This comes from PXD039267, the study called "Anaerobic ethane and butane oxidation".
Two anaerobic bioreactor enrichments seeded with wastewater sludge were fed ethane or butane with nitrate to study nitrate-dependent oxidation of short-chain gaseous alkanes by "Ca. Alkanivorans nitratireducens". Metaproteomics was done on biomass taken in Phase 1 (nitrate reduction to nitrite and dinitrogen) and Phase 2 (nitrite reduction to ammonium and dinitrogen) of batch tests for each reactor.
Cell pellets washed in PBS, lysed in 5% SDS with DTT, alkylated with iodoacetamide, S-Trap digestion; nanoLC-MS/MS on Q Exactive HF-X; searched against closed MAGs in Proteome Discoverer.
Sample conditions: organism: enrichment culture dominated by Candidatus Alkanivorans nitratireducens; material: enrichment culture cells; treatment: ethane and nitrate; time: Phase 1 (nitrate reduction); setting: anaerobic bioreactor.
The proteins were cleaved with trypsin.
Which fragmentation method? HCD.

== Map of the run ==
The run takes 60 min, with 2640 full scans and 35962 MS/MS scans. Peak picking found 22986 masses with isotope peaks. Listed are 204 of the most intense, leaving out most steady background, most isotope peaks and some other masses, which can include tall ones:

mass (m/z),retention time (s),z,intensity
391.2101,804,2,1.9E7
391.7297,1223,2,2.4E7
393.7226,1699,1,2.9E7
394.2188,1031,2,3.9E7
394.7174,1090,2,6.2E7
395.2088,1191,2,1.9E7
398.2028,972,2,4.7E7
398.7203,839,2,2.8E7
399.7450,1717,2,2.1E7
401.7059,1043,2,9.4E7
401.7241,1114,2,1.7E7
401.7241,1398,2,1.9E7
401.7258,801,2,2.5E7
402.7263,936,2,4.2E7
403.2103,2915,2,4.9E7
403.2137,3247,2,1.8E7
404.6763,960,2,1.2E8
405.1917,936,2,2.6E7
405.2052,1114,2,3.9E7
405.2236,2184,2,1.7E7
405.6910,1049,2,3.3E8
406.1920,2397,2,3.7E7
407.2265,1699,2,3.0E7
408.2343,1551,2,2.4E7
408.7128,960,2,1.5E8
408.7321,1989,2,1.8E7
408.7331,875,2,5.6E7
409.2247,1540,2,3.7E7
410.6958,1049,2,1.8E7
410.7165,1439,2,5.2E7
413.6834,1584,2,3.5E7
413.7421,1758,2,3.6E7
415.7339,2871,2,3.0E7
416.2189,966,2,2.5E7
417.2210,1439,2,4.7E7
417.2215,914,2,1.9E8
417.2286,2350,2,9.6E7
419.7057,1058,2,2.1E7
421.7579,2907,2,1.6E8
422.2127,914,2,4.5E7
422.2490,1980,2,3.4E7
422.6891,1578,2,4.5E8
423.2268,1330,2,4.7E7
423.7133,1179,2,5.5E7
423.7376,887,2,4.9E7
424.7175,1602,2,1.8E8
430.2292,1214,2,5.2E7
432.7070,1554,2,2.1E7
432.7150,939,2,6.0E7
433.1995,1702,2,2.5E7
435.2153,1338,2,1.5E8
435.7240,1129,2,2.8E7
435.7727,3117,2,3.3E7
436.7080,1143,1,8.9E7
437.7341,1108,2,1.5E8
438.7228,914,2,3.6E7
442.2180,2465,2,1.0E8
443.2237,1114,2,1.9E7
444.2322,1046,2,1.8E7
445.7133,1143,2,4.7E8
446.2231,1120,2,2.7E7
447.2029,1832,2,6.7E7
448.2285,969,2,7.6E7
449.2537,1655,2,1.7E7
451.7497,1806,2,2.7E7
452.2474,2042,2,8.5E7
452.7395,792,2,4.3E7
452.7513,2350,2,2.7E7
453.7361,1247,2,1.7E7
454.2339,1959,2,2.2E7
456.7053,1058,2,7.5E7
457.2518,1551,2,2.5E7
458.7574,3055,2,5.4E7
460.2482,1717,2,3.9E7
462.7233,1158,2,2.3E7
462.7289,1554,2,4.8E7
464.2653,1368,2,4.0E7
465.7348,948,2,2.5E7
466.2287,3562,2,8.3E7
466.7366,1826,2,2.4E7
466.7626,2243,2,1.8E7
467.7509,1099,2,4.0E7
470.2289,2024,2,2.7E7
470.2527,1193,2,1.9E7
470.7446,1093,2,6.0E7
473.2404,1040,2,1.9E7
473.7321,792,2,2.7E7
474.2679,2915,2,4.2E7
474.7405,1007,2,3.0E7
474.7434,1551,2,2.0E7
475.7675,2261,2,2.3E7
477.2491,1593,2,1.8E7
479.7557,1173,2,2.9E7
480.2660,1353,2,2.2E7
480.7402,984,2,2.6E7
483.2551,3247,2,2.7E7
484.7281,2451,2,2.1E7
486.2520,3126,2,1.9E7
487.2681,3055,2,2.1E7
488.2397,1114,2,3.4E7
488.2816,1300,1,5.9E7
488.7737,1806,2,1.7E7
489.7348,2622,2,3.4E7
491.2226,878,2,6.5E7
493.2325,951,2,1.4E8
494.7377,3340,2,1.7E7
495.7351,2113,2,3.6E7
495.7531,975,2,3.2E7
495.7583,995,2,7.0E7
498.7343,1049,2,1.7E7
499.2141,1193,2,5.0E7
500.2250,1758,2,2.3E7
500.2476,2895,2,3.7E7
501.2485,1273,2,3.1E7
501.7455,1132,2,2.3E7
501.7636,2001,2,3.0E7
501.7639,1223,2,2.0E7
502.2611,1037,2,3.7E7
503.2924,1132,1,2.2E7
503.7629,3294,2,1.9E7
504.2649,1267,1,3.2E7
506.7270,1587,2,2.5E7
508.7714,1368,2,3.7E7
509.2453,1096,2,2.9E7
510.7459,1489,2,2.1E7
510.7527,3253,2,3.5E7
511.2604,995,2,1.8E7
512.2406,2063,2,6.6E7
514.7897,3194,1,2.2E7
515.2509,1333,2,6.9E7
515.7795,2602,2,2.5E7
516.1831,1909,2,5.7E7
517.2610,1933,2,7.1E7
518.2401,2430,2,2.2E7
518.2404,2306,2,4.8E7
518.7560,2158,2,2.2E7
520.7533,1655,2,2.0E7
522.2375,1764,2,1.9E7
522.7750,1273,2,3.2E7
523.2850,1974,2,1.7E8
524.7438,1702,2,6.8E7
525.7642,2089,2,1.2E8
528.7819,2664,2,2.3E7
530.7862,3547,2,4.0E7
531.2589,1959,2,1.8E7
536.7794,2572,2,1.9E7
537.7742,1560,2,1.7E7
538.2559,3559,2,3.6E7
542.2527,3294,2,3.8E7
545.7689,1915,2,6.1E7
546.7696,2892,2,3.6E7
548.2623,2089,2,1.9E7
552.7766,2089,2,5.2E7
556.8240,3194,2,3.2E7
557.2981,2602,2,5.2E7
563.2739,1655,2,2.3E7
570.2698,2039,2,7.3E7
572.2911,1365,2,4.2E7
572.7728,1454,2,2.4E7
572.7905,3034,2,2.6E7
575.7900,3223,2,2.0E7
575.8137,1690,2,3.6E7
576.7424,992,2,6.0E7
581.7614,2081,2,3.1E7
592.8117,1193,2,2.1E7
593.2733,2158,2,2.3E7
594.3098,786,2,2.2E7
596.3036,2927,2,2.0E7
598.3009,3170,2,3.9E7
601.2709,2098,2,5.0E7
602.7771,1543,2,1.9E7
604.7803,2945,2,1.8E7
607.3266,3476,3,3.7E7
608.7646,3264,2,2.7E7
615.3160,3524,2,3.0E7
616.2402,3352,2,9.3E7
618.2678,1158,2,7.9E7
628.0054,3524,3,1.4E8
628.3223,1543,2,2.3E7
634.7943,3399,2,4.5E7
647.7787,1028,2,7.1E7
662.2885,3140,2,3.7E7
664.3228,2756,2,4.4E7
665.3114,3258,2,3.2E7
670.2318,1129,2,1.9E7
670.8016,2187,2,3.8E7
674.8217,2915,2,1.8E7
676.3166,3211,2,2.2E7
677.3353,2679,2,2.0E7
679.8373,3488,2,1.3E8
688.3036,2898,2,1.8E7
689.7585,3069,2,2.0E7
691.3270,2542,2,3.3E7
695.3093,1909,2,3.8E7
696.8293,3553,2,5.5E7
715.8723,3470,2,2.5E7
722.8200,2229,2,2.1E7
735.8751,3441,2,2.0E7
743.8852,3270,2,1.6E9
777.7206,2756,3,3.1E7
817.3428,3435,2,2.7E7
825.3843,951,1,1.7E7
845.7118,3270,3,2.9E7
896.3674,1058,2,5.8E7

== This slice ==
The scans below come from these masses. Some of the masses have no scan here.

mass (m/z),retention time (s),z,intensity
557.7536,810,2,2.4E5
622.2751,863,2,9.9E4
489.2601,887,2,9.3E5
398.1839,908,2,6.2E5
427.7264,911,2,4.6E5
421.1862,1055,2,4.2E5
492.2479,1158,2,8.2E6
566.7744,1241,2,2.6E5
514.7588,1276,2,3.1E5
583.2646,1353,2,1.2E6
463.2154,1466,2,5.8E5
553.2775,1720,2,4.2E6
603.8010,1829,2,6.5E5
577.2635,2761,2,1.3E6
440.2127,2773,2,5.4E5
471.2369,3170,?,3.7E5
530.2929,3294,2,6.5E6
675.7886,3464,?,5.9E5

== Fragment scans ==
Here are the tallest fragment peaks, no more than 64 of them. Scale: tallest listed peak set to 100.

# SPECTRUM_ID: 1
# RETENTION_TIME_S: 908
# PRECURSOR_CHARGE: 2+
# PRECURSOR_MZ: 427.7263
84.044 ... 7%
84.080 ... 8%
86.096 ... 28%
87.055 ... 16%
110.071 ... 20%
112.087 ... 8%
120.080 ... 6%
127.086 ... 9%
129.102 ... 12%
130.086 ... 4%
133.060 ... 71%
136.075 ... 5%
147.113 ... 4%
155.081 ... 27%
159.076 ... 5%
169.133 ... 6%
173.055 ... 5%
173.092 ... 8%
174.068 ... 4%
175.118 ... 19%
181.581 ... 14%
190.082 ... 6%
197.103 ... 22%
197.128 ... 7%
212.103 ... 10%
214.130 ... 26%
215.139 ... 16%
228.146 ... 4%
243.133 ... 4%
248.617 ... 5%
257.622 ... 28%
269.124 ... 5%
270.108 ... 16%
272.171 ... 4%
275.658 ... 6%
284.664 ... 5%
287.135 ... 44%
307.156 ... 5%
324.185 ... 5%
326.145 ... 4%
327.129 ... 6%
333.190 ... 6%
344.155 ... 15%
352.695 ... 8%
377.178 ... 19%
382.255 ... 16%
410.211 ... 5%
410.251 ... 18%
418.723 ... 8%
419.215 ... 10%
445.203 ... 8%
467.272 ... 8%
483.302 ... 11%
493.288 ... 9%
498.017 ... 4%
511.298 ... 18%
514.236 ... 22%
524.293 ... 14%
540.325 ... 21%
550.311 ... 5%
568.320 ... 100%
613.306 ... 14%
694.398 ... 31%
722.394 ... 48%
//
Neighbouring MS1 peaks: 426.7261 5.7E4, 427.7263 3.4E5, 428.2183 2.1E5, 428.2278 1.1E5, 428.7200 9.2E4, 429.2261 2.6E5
Possible identities: {"GRPVTGPGN": 0.99}
Peak assignments:
- 87.055: immonium N
- 112.087: immonium R-NH3
- 127.086: internal GP-CO
- 133.060: y1+
- 155.081: internal GP
- 159.076: internal TG
- 169.133: internal PV-CO
- 173.055: y2-NH3+
- 190.082: y2+
- 197.103: b2-NH3+
- 197.128: internal PV
- 212.103: internal GPG
- 214.130: b2+
- 269.124: y3-H2O+
- 270.108: y3-NH3+
- 275.658: b6-H2O++
- 284.664: b6++
- 287.135: y3+
- 324.185: b7-H2O++
- 326.145: y4-H2O+
- 327.129: y4-NH3+
- 333.190: b7++
- 344.155: y4+
- 352.695: b8-H2O++
- 382.255: a4+
- 410.251: b4+
- 418.723: prec-H2O++
- 419.215: prec-NH3++
- 445.203: y5+
- 483.302: a5+
- 493.288: b5-H2O+
- 511.298: b5+
- 540.325: a6+
- 550.311: b6-H2O+
- 568.320: b6+
- 694.398: a8+
- 722.394: b8+

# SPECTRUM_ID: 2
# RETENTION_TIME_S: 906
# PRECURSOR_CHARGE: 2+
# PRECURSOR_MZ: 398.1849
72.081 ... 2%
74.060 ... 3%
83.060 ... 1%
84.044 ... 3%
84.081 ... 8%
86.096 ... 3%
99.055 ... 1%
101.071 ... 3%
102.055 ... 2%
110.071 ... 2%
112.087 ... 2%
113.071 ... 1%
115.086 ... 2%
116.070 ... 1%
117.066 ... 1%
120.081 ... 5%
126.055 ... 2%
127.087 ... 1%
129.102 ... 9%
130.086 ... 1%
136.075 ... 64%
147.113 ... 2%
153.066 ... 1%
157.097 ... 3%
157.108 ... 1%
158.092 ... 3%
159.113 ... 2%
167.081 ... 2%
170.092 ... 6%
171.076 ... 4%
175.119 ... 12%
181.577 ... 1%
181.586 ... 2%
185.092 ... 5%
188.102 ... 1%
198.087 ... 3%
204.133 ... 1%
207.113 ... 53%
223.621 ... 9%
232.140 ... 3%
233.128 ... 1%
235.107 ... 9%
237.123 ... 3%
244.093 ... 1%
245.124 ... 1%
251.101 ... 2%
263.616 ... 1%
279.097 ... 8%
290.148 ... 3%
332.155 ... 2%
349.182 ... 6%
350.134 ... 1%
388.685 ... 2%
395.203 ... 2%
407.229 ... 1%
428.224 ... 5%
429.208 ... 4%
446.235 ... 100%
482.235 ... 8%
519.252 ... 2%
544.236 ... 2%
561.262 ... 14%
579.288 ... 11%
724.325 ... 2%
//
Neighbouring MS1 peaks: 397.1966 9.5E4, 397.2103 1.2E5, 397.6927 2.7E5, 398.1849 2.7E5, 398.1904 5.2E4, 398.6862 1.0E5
Possible identities: {"AYDPSSR": 0.98}
Peak assignments:
- 112.087: immonium R-NH3
- 136.075: immonium Y
- 157.097: internal PS-CO
- 157.108: y1-H2O+
- 158.092: y1-NH3+
- 167.081: internal PS-H2O
- 175.119: y1+
- 185.092: internal PS
- 207.113: a2+
- 223.621: y4++
- 235.107: b2+
- 245.124: y2-NH3+
- 251.101: internal YD-CO
- 279.097: internal YD
- 332.155: y3-NH3+
- 349.182: y3+
- 350.134: b3+
- 428.224: y4-H2O+
- 429.208: y4-NH3+
- 446.235: y4+
- 544.236: y5-NH3+
- 561.262: y5+
- 724.325: y6+

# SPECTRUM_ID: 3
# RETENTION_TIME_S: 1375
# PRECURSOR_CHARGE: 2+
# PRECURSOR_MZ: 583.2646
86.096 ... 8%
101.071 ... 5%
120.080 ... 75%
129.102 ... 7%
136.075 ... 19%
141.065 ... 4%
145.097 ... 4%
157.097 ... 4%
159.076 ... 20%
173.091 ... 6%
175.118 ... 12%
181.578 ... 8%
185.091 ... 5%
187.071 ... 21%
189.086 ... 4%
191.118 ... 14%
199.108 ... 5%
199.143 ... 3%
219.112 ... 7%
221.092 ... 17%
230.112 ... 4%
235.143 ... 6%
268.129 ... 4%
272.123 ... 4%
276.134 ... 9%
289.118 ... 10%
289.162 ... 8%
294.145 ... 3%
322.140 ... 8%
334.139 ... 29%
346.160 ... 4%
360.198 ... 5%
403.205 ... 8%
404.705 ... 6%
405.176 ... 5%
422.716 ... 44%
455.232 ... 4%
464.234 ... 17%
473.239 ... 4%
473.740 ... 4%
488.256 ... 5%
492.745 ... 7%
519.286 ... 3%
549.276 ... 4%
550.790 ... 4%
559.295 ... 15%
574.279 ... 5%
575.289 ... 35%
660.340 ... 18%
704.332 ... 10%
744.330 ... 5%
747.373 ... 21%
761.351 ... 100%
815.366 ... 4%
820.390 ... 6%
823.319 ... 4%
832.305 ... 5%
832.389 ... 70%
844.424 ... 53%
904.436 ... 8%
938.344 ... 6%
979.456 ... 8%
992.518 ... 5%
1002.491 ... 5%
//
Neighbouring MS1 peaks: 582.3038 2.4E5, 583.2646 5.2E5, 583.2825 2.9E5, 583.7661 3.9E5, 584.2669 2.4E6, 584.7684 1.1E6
Possible identities: {"DAFAGESQANR": 0.99}
Peak assignments:
- 101.071: immonium Q
- 120.080: immonium F
- 159.076: a2+
- 175.118: y1+
- 187.071: b2+
- 191.118: internal AF-CO
- 219.112: internal AF
- 276.134: internal FAG
- 289.162: y2+
- 334.139: b3+
- 360.198: y3+
- 405.176: b4+
- 488.256: y4+
- 575.289: y5+
- 704.332: y6+
- 744.330: y7-NH3+
- 761.351: y7+
- 815.366: y8-NH3+
- 832.389: y8+
- 979.456: y9+

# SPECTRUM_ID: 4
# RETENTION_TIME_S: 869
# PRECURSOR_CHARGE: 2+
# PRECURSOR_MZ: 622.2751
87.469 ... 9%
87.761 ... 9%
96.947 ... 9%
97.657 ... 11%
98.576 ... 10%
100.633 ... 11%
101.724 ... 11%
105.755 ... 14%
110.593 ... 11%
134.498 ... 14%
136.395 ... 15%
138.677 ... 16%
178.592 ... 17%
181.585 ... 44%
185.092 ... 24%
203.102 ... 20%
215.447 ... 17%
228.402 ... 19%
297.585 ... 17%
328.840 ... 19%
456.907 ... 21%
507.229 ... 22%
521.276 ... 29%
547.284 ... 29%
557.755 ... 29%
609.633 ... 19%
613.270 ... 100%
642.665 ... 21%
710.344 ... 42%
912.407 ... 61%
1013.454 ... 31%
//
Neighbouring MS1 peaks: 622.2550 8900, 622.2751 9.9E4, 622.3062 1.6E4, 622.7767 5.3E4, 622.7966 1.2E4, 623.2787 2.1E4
Possible identities: {"ETTSDYDREK": 0.99}
Peak assignments:
- 203.102: a2+
- 507.229: y8++
- 547.284: y4+
- 557.755: y9++
- 613.270: prec-H2O++
- 710.344: y5+
- 912.407: y7+
- 1013.454: y8+

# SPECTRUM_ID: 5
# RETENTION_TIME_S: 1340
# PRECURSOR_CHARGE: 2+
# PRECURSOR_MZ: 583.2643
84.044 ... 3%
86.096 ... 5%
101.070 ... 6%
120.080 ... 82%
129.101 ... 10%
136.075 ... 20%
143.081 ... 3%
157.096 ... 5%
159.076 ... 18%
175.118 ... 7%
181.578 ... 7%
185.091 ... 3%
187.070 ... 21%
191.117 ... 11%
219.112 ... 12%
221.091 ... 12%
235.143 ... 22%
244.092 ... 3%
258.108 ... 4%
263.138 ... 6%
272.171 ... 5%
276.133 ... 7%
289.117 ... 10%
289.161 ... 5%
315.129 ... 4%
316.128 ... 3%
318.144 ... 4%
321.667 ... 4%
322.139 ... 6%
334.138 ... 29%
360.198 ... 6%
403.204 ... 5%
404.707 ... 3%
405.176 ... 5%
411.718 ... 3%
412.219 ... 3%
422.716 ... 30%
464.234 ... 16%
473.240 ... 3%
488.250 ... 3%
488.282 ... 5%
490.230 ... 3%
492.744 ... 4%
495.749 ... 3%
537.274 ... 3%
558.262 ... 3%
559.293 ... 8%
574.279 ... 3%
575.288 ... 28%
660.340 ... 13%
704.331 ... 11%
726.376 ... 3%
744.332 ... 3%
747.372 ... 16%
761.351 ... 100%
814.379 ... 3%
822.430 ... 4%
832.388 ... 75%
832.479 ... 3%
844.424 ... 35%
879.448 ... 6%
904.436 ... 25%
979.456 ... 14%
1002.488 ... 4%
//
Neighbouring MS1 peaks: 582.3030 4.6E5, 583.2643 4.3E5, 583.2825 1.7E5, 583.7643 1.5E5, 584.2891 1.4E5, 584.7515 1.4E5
The same precursor as scan 3. Shared peaks include scan 3's y1+, y2+, y3+, y5+, y6+, y7+, y8+ and y9+.
Possible identities: {"DAFAGESQANR": 0.99}
Peak assignments:
- 84.044: immonium E-H2O
- 101.070: immonium Q
- 120.080: immonium F
- 159.076: a2+
- 175.118: y1+
- 187.070: b2+
- 191.117: internal AF-CO
- 219.112: internal AF
- 258.108: internal AGE
- 276.133: internal FAG
- 289.161: y2+
- 316.128: b3-H2O+
- 334.138: b3+
- 360.198: y3+
- 405.176: b4+
- 490.230: y9++
- 558.262: y5-NH3+
- 575.288: y5+
- 704.331: y6+
- 744.332: y7-NH3+
- 761.351: y7+
- 814.379: y8-H2O+
- 832.388: y8+
- 979.456: y9+

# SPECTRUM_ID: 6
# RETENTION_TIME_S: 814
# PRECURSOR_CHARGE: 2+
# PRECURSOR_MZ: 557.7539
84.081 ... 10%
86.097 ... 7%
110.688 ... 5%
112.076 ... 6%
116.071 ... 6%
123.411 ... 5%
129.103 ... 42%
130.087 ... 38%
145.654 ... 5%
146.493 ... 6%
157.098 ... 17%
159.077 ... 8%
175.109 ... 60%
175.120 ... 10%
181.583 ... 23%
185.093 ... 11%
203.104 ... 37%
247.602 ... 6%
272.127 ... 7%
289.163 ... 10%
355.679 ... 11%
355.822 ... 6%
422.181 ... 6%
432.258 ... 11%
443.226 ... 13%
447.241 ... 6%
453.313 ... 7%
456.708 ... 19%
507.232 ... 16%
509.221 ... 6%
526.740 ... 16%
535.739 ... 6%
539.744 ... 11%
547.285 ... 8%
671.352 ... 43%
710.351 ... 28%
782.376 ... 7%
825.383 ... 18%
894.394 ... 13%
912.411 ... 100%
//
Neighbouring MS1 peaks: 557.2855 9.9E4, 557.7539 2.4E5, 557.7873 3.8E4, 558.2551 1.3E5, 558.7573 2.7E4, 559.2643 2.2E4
Against scan 4, this peptide measures about 129.04 Da lighter. The peaks in common include that scan's y4+, y5+, y7+ and y8++.
Possible identities: {"TTSDYDREK": 0.99}
Peak assignments:
- 84.081: immonium K-NH3
- 129.103: y1-H2O+
- 130.087: y1-NH3+
- 175.109: a2+
- 185.093: b2-H2O+
- 203.104: b2+
- 272.127: b3-H2O+
- 355.679: y5++
- 432.258: y3+
- 456.708: y7++
- 507.232: y8++
- 547.285: y4+
- 710.351: y5+
- 825.383: y6+
- 894.394: y7-H2O+
- 912.411: y7+

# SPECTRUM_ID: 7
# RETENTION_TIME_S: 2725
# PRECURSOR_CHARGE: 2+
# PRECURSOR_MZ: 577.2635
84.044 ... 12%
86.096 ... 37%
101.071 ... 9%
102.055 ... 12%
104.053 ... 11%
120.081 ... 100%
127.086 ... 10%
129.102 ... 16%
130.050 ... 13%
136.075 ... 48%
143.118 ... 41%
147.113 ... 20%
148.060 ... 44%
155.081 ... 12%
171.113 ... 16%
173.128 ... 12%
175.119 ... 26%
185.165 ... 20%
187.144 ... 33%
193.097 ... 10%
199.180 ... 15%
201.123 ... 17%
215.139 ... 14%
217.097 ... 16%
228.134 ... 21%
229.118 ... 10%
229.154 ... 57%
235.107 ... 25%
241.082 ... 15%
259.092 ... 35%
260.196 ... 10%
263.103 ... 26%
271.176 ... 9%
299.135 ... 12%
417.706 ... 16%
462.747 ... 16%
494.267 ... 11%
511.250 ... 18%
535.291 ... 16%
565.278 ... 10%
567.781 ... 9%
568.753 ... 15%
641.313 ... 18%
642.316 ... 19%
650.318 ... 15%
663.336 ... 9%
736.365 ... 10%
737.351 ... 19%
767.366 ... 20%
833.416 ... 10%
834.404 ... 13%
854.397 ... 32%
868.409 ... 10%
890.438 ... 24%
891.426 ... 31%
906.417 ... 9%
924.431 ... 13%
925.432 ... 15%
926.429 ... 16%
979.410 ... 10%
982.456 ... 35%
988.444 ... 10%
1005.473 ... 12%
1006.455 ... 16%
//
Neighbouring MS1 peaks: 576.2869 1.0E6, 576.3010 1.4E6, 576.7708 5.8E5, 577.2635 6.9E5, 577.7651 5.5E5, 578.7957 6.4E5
Possible identities: {"FDGARDMWR": 0.30}
Peak assignments:
- 104.053: immonium M
- 120.081: immonium F
- 175.119: y1+
- 235.107: a2+
- 263.103: b2+
- 417.706: y6++
- 568.753: prec-NH3++
- 834.404: y6+
- 891.426: y7+
- 979.410: b8+
- 988.444: y8-H2O+
- 1006.455: y8+

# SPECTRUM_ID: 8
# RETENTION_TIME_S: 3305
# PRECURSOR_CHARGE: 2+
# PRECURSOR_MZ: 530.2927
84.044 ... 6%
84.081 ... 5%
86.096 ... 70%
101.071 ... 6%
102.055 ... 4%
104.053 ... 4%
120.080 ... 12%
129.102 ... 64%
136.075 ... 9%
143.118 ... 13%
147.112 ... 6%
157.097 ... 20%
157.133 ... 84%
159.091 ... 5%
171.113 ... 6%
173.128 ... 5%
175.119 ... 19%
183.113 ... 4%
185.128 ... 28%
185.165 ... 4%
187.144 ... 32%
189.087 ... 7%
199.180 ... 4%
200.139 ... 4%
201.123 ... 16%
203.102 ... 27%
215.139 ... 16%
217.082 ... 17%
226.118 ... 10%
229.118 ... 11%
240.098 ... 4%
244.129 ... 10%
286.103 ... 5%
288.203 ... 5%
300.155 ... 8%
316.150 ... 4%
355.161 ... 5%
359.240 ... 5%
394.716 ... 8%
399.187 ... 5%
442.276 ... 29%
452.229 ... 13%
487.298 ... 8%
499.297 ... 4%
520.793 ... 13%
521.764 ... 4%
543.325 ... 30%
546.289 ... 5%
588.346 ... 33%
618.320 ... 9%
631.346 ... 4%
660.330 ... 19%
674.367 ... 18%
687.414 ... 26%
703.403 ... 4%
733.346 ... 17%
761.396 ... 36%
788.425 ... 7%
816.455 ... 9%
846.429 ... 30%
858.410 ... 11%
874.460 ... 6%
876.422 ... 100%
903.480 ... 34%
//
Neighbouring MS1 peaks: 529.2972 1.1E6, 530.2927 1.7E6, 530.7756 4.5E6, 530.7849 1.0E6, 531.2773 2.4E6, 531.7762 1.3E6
Possible identities: {"VGSLDTSKPR": 0.99}
Peak assignments:
- 84.081: immonium K-NH3
- 86.096: immonium L/I
- 129.102: a2+
- 157.097: b2+
- 175.119: y1+
- 226.118: b3-H2O+
- 244.129: b3+
- 316.150: internal SLD
- 487.298: y4+
- 588.346: y5+
- 816.455: y7+
- 903.480: y8+

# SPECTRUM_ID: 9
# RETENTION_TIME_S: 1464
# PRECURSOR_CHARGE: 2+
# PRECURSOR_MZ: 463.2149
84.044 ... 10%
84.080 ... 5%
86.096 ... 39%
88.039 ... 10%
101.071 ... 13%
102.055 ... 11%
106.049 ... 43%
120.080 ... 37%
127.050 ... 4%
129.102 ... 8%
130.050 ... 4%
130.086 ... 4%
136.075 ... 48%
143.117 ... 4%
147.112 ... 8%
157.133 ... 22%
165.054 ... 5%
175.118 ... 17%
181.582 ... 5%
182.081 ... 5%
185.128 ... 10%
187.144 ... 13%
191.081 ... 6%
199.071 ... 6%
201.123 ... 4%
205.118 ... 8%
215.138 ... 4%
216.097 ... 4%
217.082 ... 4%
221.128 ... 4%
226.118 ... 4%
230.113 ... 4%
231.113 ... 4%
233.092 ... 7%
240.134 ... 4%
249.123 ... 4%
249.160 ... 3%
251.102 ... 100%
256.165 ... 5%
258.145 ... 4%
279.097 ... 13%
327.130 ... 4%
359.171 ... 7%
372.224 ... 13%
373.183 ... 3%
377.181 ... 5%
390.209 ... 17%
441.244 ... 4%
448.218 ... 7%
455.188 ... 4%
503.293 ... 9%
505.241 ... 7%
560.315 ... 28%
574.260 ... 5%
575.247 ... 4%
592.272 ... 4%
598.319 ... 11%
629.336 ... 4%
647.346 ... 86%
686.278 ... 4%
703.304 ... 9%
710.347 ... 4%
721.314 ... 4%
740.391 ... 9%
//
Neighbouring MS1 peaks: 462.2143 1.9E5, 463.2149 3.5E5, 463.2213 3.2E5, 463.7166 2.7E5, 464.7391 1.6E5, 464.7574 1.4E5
Possible identities: {"FTQAGSEVS": 0.99}
Peak assignments:
- 84.044: immonium E-H2O
- 88.039: y1-H2O+
- 101.071: immonium Q
- 102.055: immonium E
- 106.049: y1+
- 120.080: immonium F
- 205.118: y2+
- 216.097: internal AGS
- 221.128: a2+
- 231.113: b2-H2O+
- 249.123: b2+
- 359.171: b3-H2O+
- 377.181: b3+
- 448.218: b4+
- 505.241: b5+
- 574.260: b6-H2O+
- 575.247: b6-NH3+
- 592.272: b6+
- 703.304: b7-H2O+
- 721.314: b7+

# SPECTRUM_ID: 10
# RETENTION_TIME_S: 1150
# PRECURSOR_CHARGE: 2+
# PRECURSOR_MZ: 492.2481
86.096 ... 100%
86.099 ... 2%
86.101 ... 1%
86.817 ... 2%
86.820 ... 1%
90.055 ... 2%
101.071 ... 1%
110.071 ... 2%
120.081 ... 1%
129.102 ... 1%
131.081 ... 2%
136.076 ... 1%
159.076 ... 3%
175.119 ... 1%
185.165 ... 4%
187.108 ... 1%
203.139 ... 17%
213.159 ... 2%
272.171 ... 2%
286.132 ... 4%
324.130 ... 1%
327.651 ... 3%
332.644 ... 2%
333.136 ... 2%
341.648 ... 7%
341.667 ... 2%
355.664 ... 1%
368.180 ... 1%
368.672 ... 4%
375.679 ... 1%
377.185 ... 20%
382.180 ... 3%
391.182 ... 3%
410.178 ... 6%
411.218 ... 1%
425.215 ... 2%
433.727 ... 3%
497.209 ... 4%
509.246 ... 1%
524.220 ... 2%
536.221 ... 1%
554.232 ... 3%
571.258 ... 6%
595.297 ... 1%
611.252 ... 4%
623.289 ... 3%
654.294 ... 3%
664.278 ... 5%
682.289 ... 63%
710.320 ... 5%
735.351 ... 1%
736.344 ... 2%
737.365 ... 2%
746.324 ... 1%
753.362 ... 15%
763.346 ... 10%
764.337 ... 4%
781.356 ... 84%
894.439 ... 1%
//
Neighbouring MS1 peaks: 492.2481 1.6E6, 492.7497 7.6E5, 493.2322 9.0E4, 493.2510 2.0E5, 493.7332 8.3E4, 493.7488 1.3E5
Possible identities: unidentified

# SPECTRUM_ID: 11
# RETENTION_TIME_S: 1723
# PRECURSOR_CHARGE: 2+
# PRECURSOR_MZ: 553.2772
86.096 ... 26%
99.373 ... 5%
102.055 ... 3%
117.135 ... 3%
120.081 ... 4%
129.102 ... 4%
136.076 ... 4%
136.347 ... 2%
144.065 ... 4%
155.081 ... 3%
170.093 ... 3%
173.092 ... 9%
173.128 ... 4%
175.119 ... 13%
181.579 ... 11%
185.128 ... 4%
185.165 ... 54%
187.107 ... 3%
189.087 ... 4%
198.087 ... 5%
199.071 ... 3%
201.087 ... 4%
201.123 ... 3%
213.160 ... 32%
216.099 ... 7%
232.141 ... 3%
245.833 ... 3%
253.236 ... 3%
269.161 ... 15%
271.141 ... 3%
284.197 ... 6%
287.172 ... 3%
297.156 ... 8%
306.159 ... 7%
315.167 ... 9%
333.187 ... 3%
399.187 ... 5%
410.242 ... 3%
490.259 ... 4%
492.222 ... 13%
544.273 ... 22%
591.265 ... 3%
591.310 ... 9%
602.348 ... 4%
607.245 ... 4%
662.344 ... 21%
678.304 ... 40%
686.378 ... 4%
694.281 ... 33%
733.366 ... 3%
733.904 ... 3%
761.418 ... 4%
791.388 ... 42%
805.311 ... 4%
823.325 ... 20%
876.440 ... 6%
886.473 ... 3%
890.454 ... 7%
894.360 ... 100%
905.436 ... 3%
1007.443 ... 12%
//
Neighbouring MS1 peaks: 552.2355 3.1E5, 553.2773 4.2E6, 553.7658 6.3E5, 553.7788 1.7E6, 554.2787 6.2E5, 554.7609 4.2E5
Possible identities: {"GASVISEETGR": 0.99}
Peak assignments:
- 86.096: immonium L/I
- 102.055: immonium E
- 175.119: y1+
- 198.087: b3-H2O+
- 216.099: b3+
- 232.141: y2+
- 287.172: a4+
- 297.156: b4-H2O+
- 315.167: b4+
- 333.187: y3+
- 410.242: b5-H2O+
- 544.273: prec-H2O++
- 591.265: y5+
- 678.304: y6+
- 791.388: y7+
- 890.454: y8+

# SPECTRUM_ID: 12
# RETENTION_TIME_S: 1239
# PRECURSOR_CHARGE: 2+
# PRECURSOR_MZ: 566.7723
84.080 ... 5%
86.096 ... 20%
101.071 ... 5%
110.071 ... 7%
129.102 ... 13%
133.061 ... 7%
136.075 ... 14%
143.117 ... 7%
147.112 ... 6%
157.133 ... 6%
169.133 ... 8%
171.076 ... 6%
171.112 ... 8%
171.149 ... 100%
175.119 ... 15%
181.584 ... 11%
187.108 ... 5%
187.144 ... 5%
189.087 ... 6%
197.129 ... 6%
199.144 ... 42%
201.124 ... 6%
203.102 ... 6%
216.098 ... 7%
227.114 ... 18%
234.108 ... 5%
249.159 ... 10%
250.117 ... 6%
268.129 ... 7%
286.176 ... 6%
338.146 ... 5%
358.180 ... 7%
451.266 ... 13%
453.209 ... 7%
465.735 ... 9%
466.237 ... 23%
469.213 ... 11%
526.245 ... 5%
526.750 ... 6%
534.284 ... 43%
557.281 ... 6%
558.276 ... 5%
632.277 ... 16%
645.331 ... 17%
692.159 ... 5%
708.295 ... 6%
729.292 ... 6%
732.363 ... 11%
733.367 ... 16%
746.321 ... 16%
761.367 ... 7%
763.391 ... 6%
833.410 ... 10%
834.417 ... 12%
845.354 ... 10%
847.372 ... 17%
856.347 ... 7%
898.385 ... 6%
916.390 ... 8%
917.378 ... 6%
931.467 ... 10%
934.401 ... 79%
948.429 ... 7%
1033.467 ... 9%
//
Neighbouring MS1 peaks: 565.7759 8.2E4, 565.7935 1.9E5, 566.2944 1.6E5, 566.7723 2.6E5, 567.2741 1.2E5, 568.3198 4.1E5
Possible identities: {"VVSTNYNQHA": 0.99}
Peak assignments:
- 101.071: immonium Q
- 110.071: immonium H
- 136.075: immonium Y
- 171.076: internal ST-H2O
- 171.149: a2+
- 187.108: internal VS
- 189.087: internal ST
- 199.144: b2+
- 216.098: internal TN
- 227.114: y2+
- 286.176: b3+
- 338.146: y3-NH3+
- 469.213: y4+
- 632.277: y5+
- 729.292: y6-NH3+
- 746.321: y6+
- 847.372: y7+
- 916.390: y8-H2O+
- 917.378: y8-NH3+
- 934.401: y8+
- 1033.467: y9+

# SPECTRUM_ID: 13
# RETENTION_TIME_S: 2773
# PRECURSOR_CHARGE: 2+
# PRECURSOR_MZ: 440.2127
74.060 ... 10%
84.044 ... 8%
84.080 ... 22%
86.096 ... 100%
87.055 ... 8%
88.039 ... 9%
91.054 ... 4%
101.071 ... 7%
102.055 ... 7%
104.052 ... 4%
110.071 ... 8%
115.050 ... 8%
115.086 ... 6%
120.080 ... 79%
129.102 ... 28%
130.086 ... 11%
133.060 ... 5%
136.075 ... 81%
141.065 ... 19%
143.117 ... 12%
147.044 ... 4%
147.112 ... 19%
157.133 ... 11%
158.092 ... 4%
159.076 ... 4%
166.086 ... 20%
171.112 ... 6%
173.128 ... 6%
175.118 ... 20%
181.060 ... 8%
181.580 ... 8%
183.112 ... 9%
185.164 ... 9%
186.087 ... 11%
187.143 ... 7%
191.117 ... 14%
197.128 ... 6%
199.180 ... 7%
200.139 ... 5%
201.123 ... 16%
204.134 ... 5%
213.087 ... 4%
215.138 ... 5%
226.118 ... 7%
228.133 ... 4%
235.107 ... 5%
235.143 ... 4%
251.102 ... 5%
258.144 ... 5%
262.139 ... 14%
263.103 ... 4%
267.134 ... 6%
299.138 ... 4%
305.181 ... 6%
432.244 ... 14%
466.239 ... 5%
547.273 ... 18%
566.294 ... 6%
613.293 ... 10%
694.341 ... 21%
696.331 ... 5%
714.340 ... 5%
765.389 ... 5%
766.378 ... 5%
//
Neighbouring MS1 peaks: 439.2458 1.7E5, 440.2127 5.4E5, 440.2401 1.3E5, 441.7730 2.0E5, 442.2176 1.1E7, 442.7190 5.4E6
Possible identities: {"GGAFDGIDK": 0.99}
Peak assignments:
- 84.080: immonium K-NH3
- 86.096: immonium L/I
- 87.055: a2+
- 88.039: immonium D
- 115.050: b2+
- 120.080: immonium F
- 129.102: y1-H2O+
- 130.086: y1-NH3+
- 147.112: y1+
- 158.092: a3+
- 186.087: b3+
- 262.139: y2+
- 432.244: y4+
- 547.273: y5+
- 694.341: y6+

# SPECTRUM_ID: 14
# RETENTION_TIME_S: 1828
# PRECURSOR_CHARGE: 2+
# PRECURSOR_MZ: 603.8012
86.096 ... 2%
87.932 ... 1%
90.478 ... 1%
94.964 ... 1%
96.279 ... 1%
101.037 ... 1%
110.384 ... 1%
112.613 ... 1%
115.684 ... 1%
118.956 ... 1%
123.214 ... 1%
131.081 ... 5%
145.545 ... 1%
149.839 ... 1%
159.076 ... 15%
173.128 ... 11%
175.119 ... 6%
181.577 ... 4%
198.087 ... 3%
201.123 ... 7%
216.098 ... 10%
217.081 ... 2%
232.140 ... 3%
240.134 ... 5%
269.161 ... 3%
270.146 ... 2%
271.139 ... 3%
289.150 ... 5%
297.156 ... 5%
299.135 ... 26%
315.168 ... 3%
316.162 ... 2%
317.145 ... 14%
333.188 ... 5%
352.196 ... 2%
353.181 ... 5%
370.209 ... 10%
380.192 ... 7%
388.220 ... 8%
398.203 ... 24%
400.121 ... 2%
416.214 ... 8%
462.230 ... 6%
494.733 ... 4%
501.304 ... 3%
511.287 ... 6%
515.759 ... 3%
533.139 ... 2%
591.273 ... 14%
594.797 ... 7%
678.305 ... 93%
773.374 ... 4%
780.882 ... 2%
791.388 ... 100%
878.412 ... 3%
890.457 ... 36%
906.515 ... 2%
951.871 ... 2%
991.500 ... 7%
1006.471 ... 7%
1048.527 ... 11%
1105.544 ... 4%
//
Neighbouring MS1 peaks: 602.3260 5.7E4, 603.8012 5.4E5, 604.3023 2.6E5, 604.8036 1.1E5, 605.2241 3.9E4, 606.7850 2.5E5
Against scan 11, the neutral mass is about 101.05 Da heavier. Recurring here: that scan's y1+, y2+, y3+, y5+, y6+, y7+ and y8+. Shifted by that mass: that scan's b3+ to 317.145 (b4+ here), b4+ to 416.214 (b5+ here).
Possible identities: {"TGASVISEETGR": 0.99}
Peak assignments:
- 86.096: immonium L/I
- 131.081: a2+
- 159.076: b2+
- 173.128: internal IS-CO
- 175.119: y1+
- 198.087: internal GAS-H2O
- 201.123: internal IS
- 216.098: internal GAS
- 217.081: internal SE
- 232.140: y2+
- 289.150: a4+
- 299.135: b4-H2O+
- 315.168: internal GASV
- 316.162: y3-NH3+
- 317.145: b4+
- 333.188: y3+
- 388.220: a5+
- 398.203: b5-H2O+
- 416.214: b5+
- 462.230: y4+
- 511.287: b6-H2O+
- 515.759: y10-H2O++
- 591.273: y5+
- 594.797: prec-H2O++
- 678.305: y6+
- 773.374: y7-H2O+
- 791.388: y7+
- 890.457: y8+
- 1048.527: y10+
- 1105.544: y11+

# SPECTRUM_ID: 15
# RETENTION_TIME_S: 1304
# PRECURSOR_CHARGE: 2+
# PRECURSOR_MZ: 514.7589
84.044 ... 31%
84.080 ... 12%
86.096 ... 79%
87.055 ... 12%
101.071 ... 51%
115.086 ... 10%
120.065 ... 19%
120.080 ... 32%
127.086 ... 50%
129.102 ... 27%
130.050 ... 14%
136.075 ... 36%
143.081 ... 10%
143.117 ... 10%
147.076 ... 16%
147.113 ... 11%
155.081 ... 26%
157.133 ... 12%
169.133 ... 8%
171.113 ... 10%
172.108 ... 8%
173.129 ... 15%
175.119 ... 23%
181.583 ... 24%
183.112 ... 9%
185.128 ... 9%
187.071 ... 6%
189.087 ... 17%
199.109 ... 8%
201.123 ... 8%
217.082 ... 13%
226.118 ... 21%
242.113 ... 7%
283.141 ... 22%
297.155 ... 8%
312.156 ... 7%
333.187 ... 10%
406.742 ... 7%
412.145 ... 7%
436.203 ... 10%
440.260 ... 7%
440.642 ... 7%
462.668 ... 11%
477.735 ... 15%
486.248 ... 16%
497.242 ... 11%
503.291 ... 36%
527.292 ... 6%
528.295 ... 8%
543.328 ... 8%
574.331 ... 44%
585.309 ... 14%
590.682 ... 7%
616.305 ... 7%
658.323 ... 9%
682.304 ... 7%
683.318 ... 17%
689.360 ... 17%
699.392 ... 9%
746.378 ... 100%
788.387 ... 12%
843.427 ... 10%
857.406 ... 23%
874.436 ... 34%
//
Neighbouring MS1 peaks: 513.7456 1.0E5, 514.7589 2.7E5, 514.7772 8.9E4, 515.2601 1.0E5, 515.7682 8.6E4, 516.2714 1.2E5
Possible identities: {"GPQGDAGLTGR": 0.99}
Peak assignments:
- 84.044: immonium Q-NH3
- 86.096: immonium L/I
- 101.071: immonium Q
- 127.086: a2+
- 143.117: internal GL-CO
- 155.081: b2+
- 171.113: internal GL
- 175.119: y1+
- 187.071: internal DA
- 226.118: internal PQ
- 283.141: b3+
- 333.187: y3+
- 477.735: y10-NH3++
- 486.248: y10++
- 503.291: y5+
- 574.331: y6+
- 689.360: y7+
- 746.378: y8+
- 857.406: y9-NH3+
- 874.436: y9+

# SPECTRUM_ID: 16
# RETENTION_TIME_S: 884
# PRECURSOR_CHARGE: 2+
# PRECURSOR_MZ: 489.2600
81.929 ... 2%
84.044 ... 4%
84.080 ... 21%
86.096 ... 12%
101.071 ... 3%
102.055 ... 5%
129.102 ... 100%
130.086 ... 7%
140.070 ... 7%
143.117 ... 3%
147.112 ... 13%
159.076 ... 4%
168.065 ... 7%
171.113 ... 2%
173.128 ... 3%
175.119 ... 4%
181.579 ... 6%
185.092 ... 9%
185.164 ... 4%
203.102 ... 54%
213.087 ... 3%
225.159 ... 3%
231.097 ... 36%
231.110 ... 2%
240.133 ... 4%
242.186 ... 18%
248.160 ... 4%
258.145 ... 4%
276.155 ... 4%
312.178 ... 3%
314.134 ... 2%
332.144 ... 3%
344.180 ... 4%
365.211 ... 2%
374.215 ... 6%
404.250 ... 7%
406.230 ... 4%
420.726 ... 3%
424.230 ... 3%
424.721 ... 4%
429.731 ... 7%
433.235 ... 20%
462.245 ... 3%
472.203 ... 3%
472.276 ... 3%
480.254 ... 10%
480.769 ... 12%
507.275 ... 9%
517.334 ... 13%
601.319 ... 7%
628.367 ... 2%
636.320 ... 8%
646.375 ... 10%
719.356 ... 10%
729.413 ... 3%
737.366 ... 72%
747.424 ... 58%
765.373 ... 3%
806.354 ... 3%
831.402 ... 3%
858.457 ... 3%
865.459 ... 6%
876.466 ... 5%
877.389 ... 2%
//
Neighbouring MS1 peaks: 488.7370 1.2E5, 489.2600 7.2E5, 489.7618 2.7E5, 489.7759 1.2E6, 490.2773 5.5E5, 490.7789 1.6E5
Possible identities: {"TETELKEK": 0.99}
Peak assignments:
- 84.044: immonium E-H2O
- 84.080: immonium K-NH3
- 86.096: immonium L/I
- 102.055: immonium E
- 129.102: y1-H2O+
- 130.086: y1-NH3+
- 147.112: y1+
- 203.102: a2+
- 213.087: b2-H2O+
- 231.097: b2+
- 242.186: internal LK
- 258.145: y2-H2O+
- 276.155: y2+
- 314.134: b3-H2O+
- 332.144: b3+
- 344.180: internal TEL
- 365.211: y6-H2O++
- 374.215: y6++
- 404.250: y3+
- 429.731: y7-H2O++
- 472.276: internal TELK
- 480.254: prec-H2O++
- 517.334: y4+
- 628.367: y5-H2O+
- 646.375: y5+
- 729.413: y6-H2O+
- 747.424: y6+
- 831.402: b7+
- 858.457: y7-H2O+
- 876.466: y7+

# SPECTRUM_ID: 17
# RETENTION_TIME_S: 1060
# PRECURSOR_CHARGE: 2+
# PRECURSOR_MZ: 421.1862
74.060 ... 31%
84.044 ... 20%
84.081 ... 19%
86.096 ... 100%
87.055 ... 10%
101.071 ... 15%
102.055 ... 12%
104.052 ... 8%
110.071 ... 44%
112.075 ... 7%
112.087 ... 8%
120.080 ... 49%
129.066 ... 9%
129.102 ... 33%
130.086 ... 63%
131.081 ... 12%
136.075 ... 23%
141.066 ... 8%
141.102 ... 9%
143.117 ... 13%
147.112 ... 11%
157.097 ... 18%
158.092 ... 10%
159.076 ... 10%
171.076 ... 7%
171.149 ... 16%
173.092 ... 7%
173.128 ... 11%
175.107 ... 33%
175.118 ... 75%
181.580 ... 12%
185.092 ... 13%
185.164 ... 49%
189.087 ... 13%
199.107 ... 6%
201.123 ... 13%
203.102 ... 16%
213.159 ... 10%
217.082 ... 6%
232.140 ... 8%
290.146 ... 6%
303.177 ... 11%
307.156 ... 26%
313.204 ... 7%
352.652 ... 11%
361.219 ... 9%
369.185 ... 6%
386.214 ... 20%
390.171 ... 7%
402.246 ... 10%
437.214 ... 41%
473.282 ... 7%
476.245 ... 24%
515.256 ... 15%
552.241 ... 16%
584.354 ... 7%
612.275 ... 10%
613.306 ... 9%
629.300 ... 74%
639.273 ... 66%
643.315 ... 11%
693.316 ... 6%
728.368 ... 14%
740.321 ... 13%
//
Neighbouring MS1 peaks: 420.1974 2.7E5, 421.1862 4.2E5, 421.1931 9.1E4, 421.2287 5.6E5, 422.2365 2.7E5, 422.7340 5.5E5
Possible identities: {"TTSDFDR": 0.99}
Peak assignments:
- 74.060: a1+
- 112.087: immonium R-NH3
- 120.080: immonium F
- 158.092: y1-NH3+
- 175.107: a2+
- 175.118: y1+
- 185.092: b2-H2O+
- 203.102: b2+
- 290.146: y2+
- 437.214: y3+
- 552.241: y4+
- 639.273: y5+
- 740.321: y6+

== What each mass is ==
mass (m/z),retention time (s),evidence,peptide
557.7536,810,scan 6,TTSDYDREK
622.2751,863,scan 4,ETTSDYDREK
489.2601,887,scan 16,TETELKEK
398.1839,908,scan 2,AYDPSSR
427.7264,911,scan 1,GRPVTGPGN
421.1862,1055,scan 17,TTSDFDR
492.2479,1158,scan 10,unlabelled
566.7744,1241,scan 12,VVSTNYNQHA
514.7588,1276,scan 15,GPQGDAGLTGR
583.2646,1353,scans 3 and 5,DAFAGESQANR
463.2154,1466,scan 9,FTQAGSEVS
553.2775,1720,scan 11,GASVISEETGR
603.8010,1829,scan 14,TGASVISEETGR
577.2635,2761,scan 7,FDGARDMWR (only a guess)
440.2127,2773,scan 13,GGAFDGIDK
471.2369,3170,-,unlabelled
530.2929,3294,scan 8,VGSLDTSKPR
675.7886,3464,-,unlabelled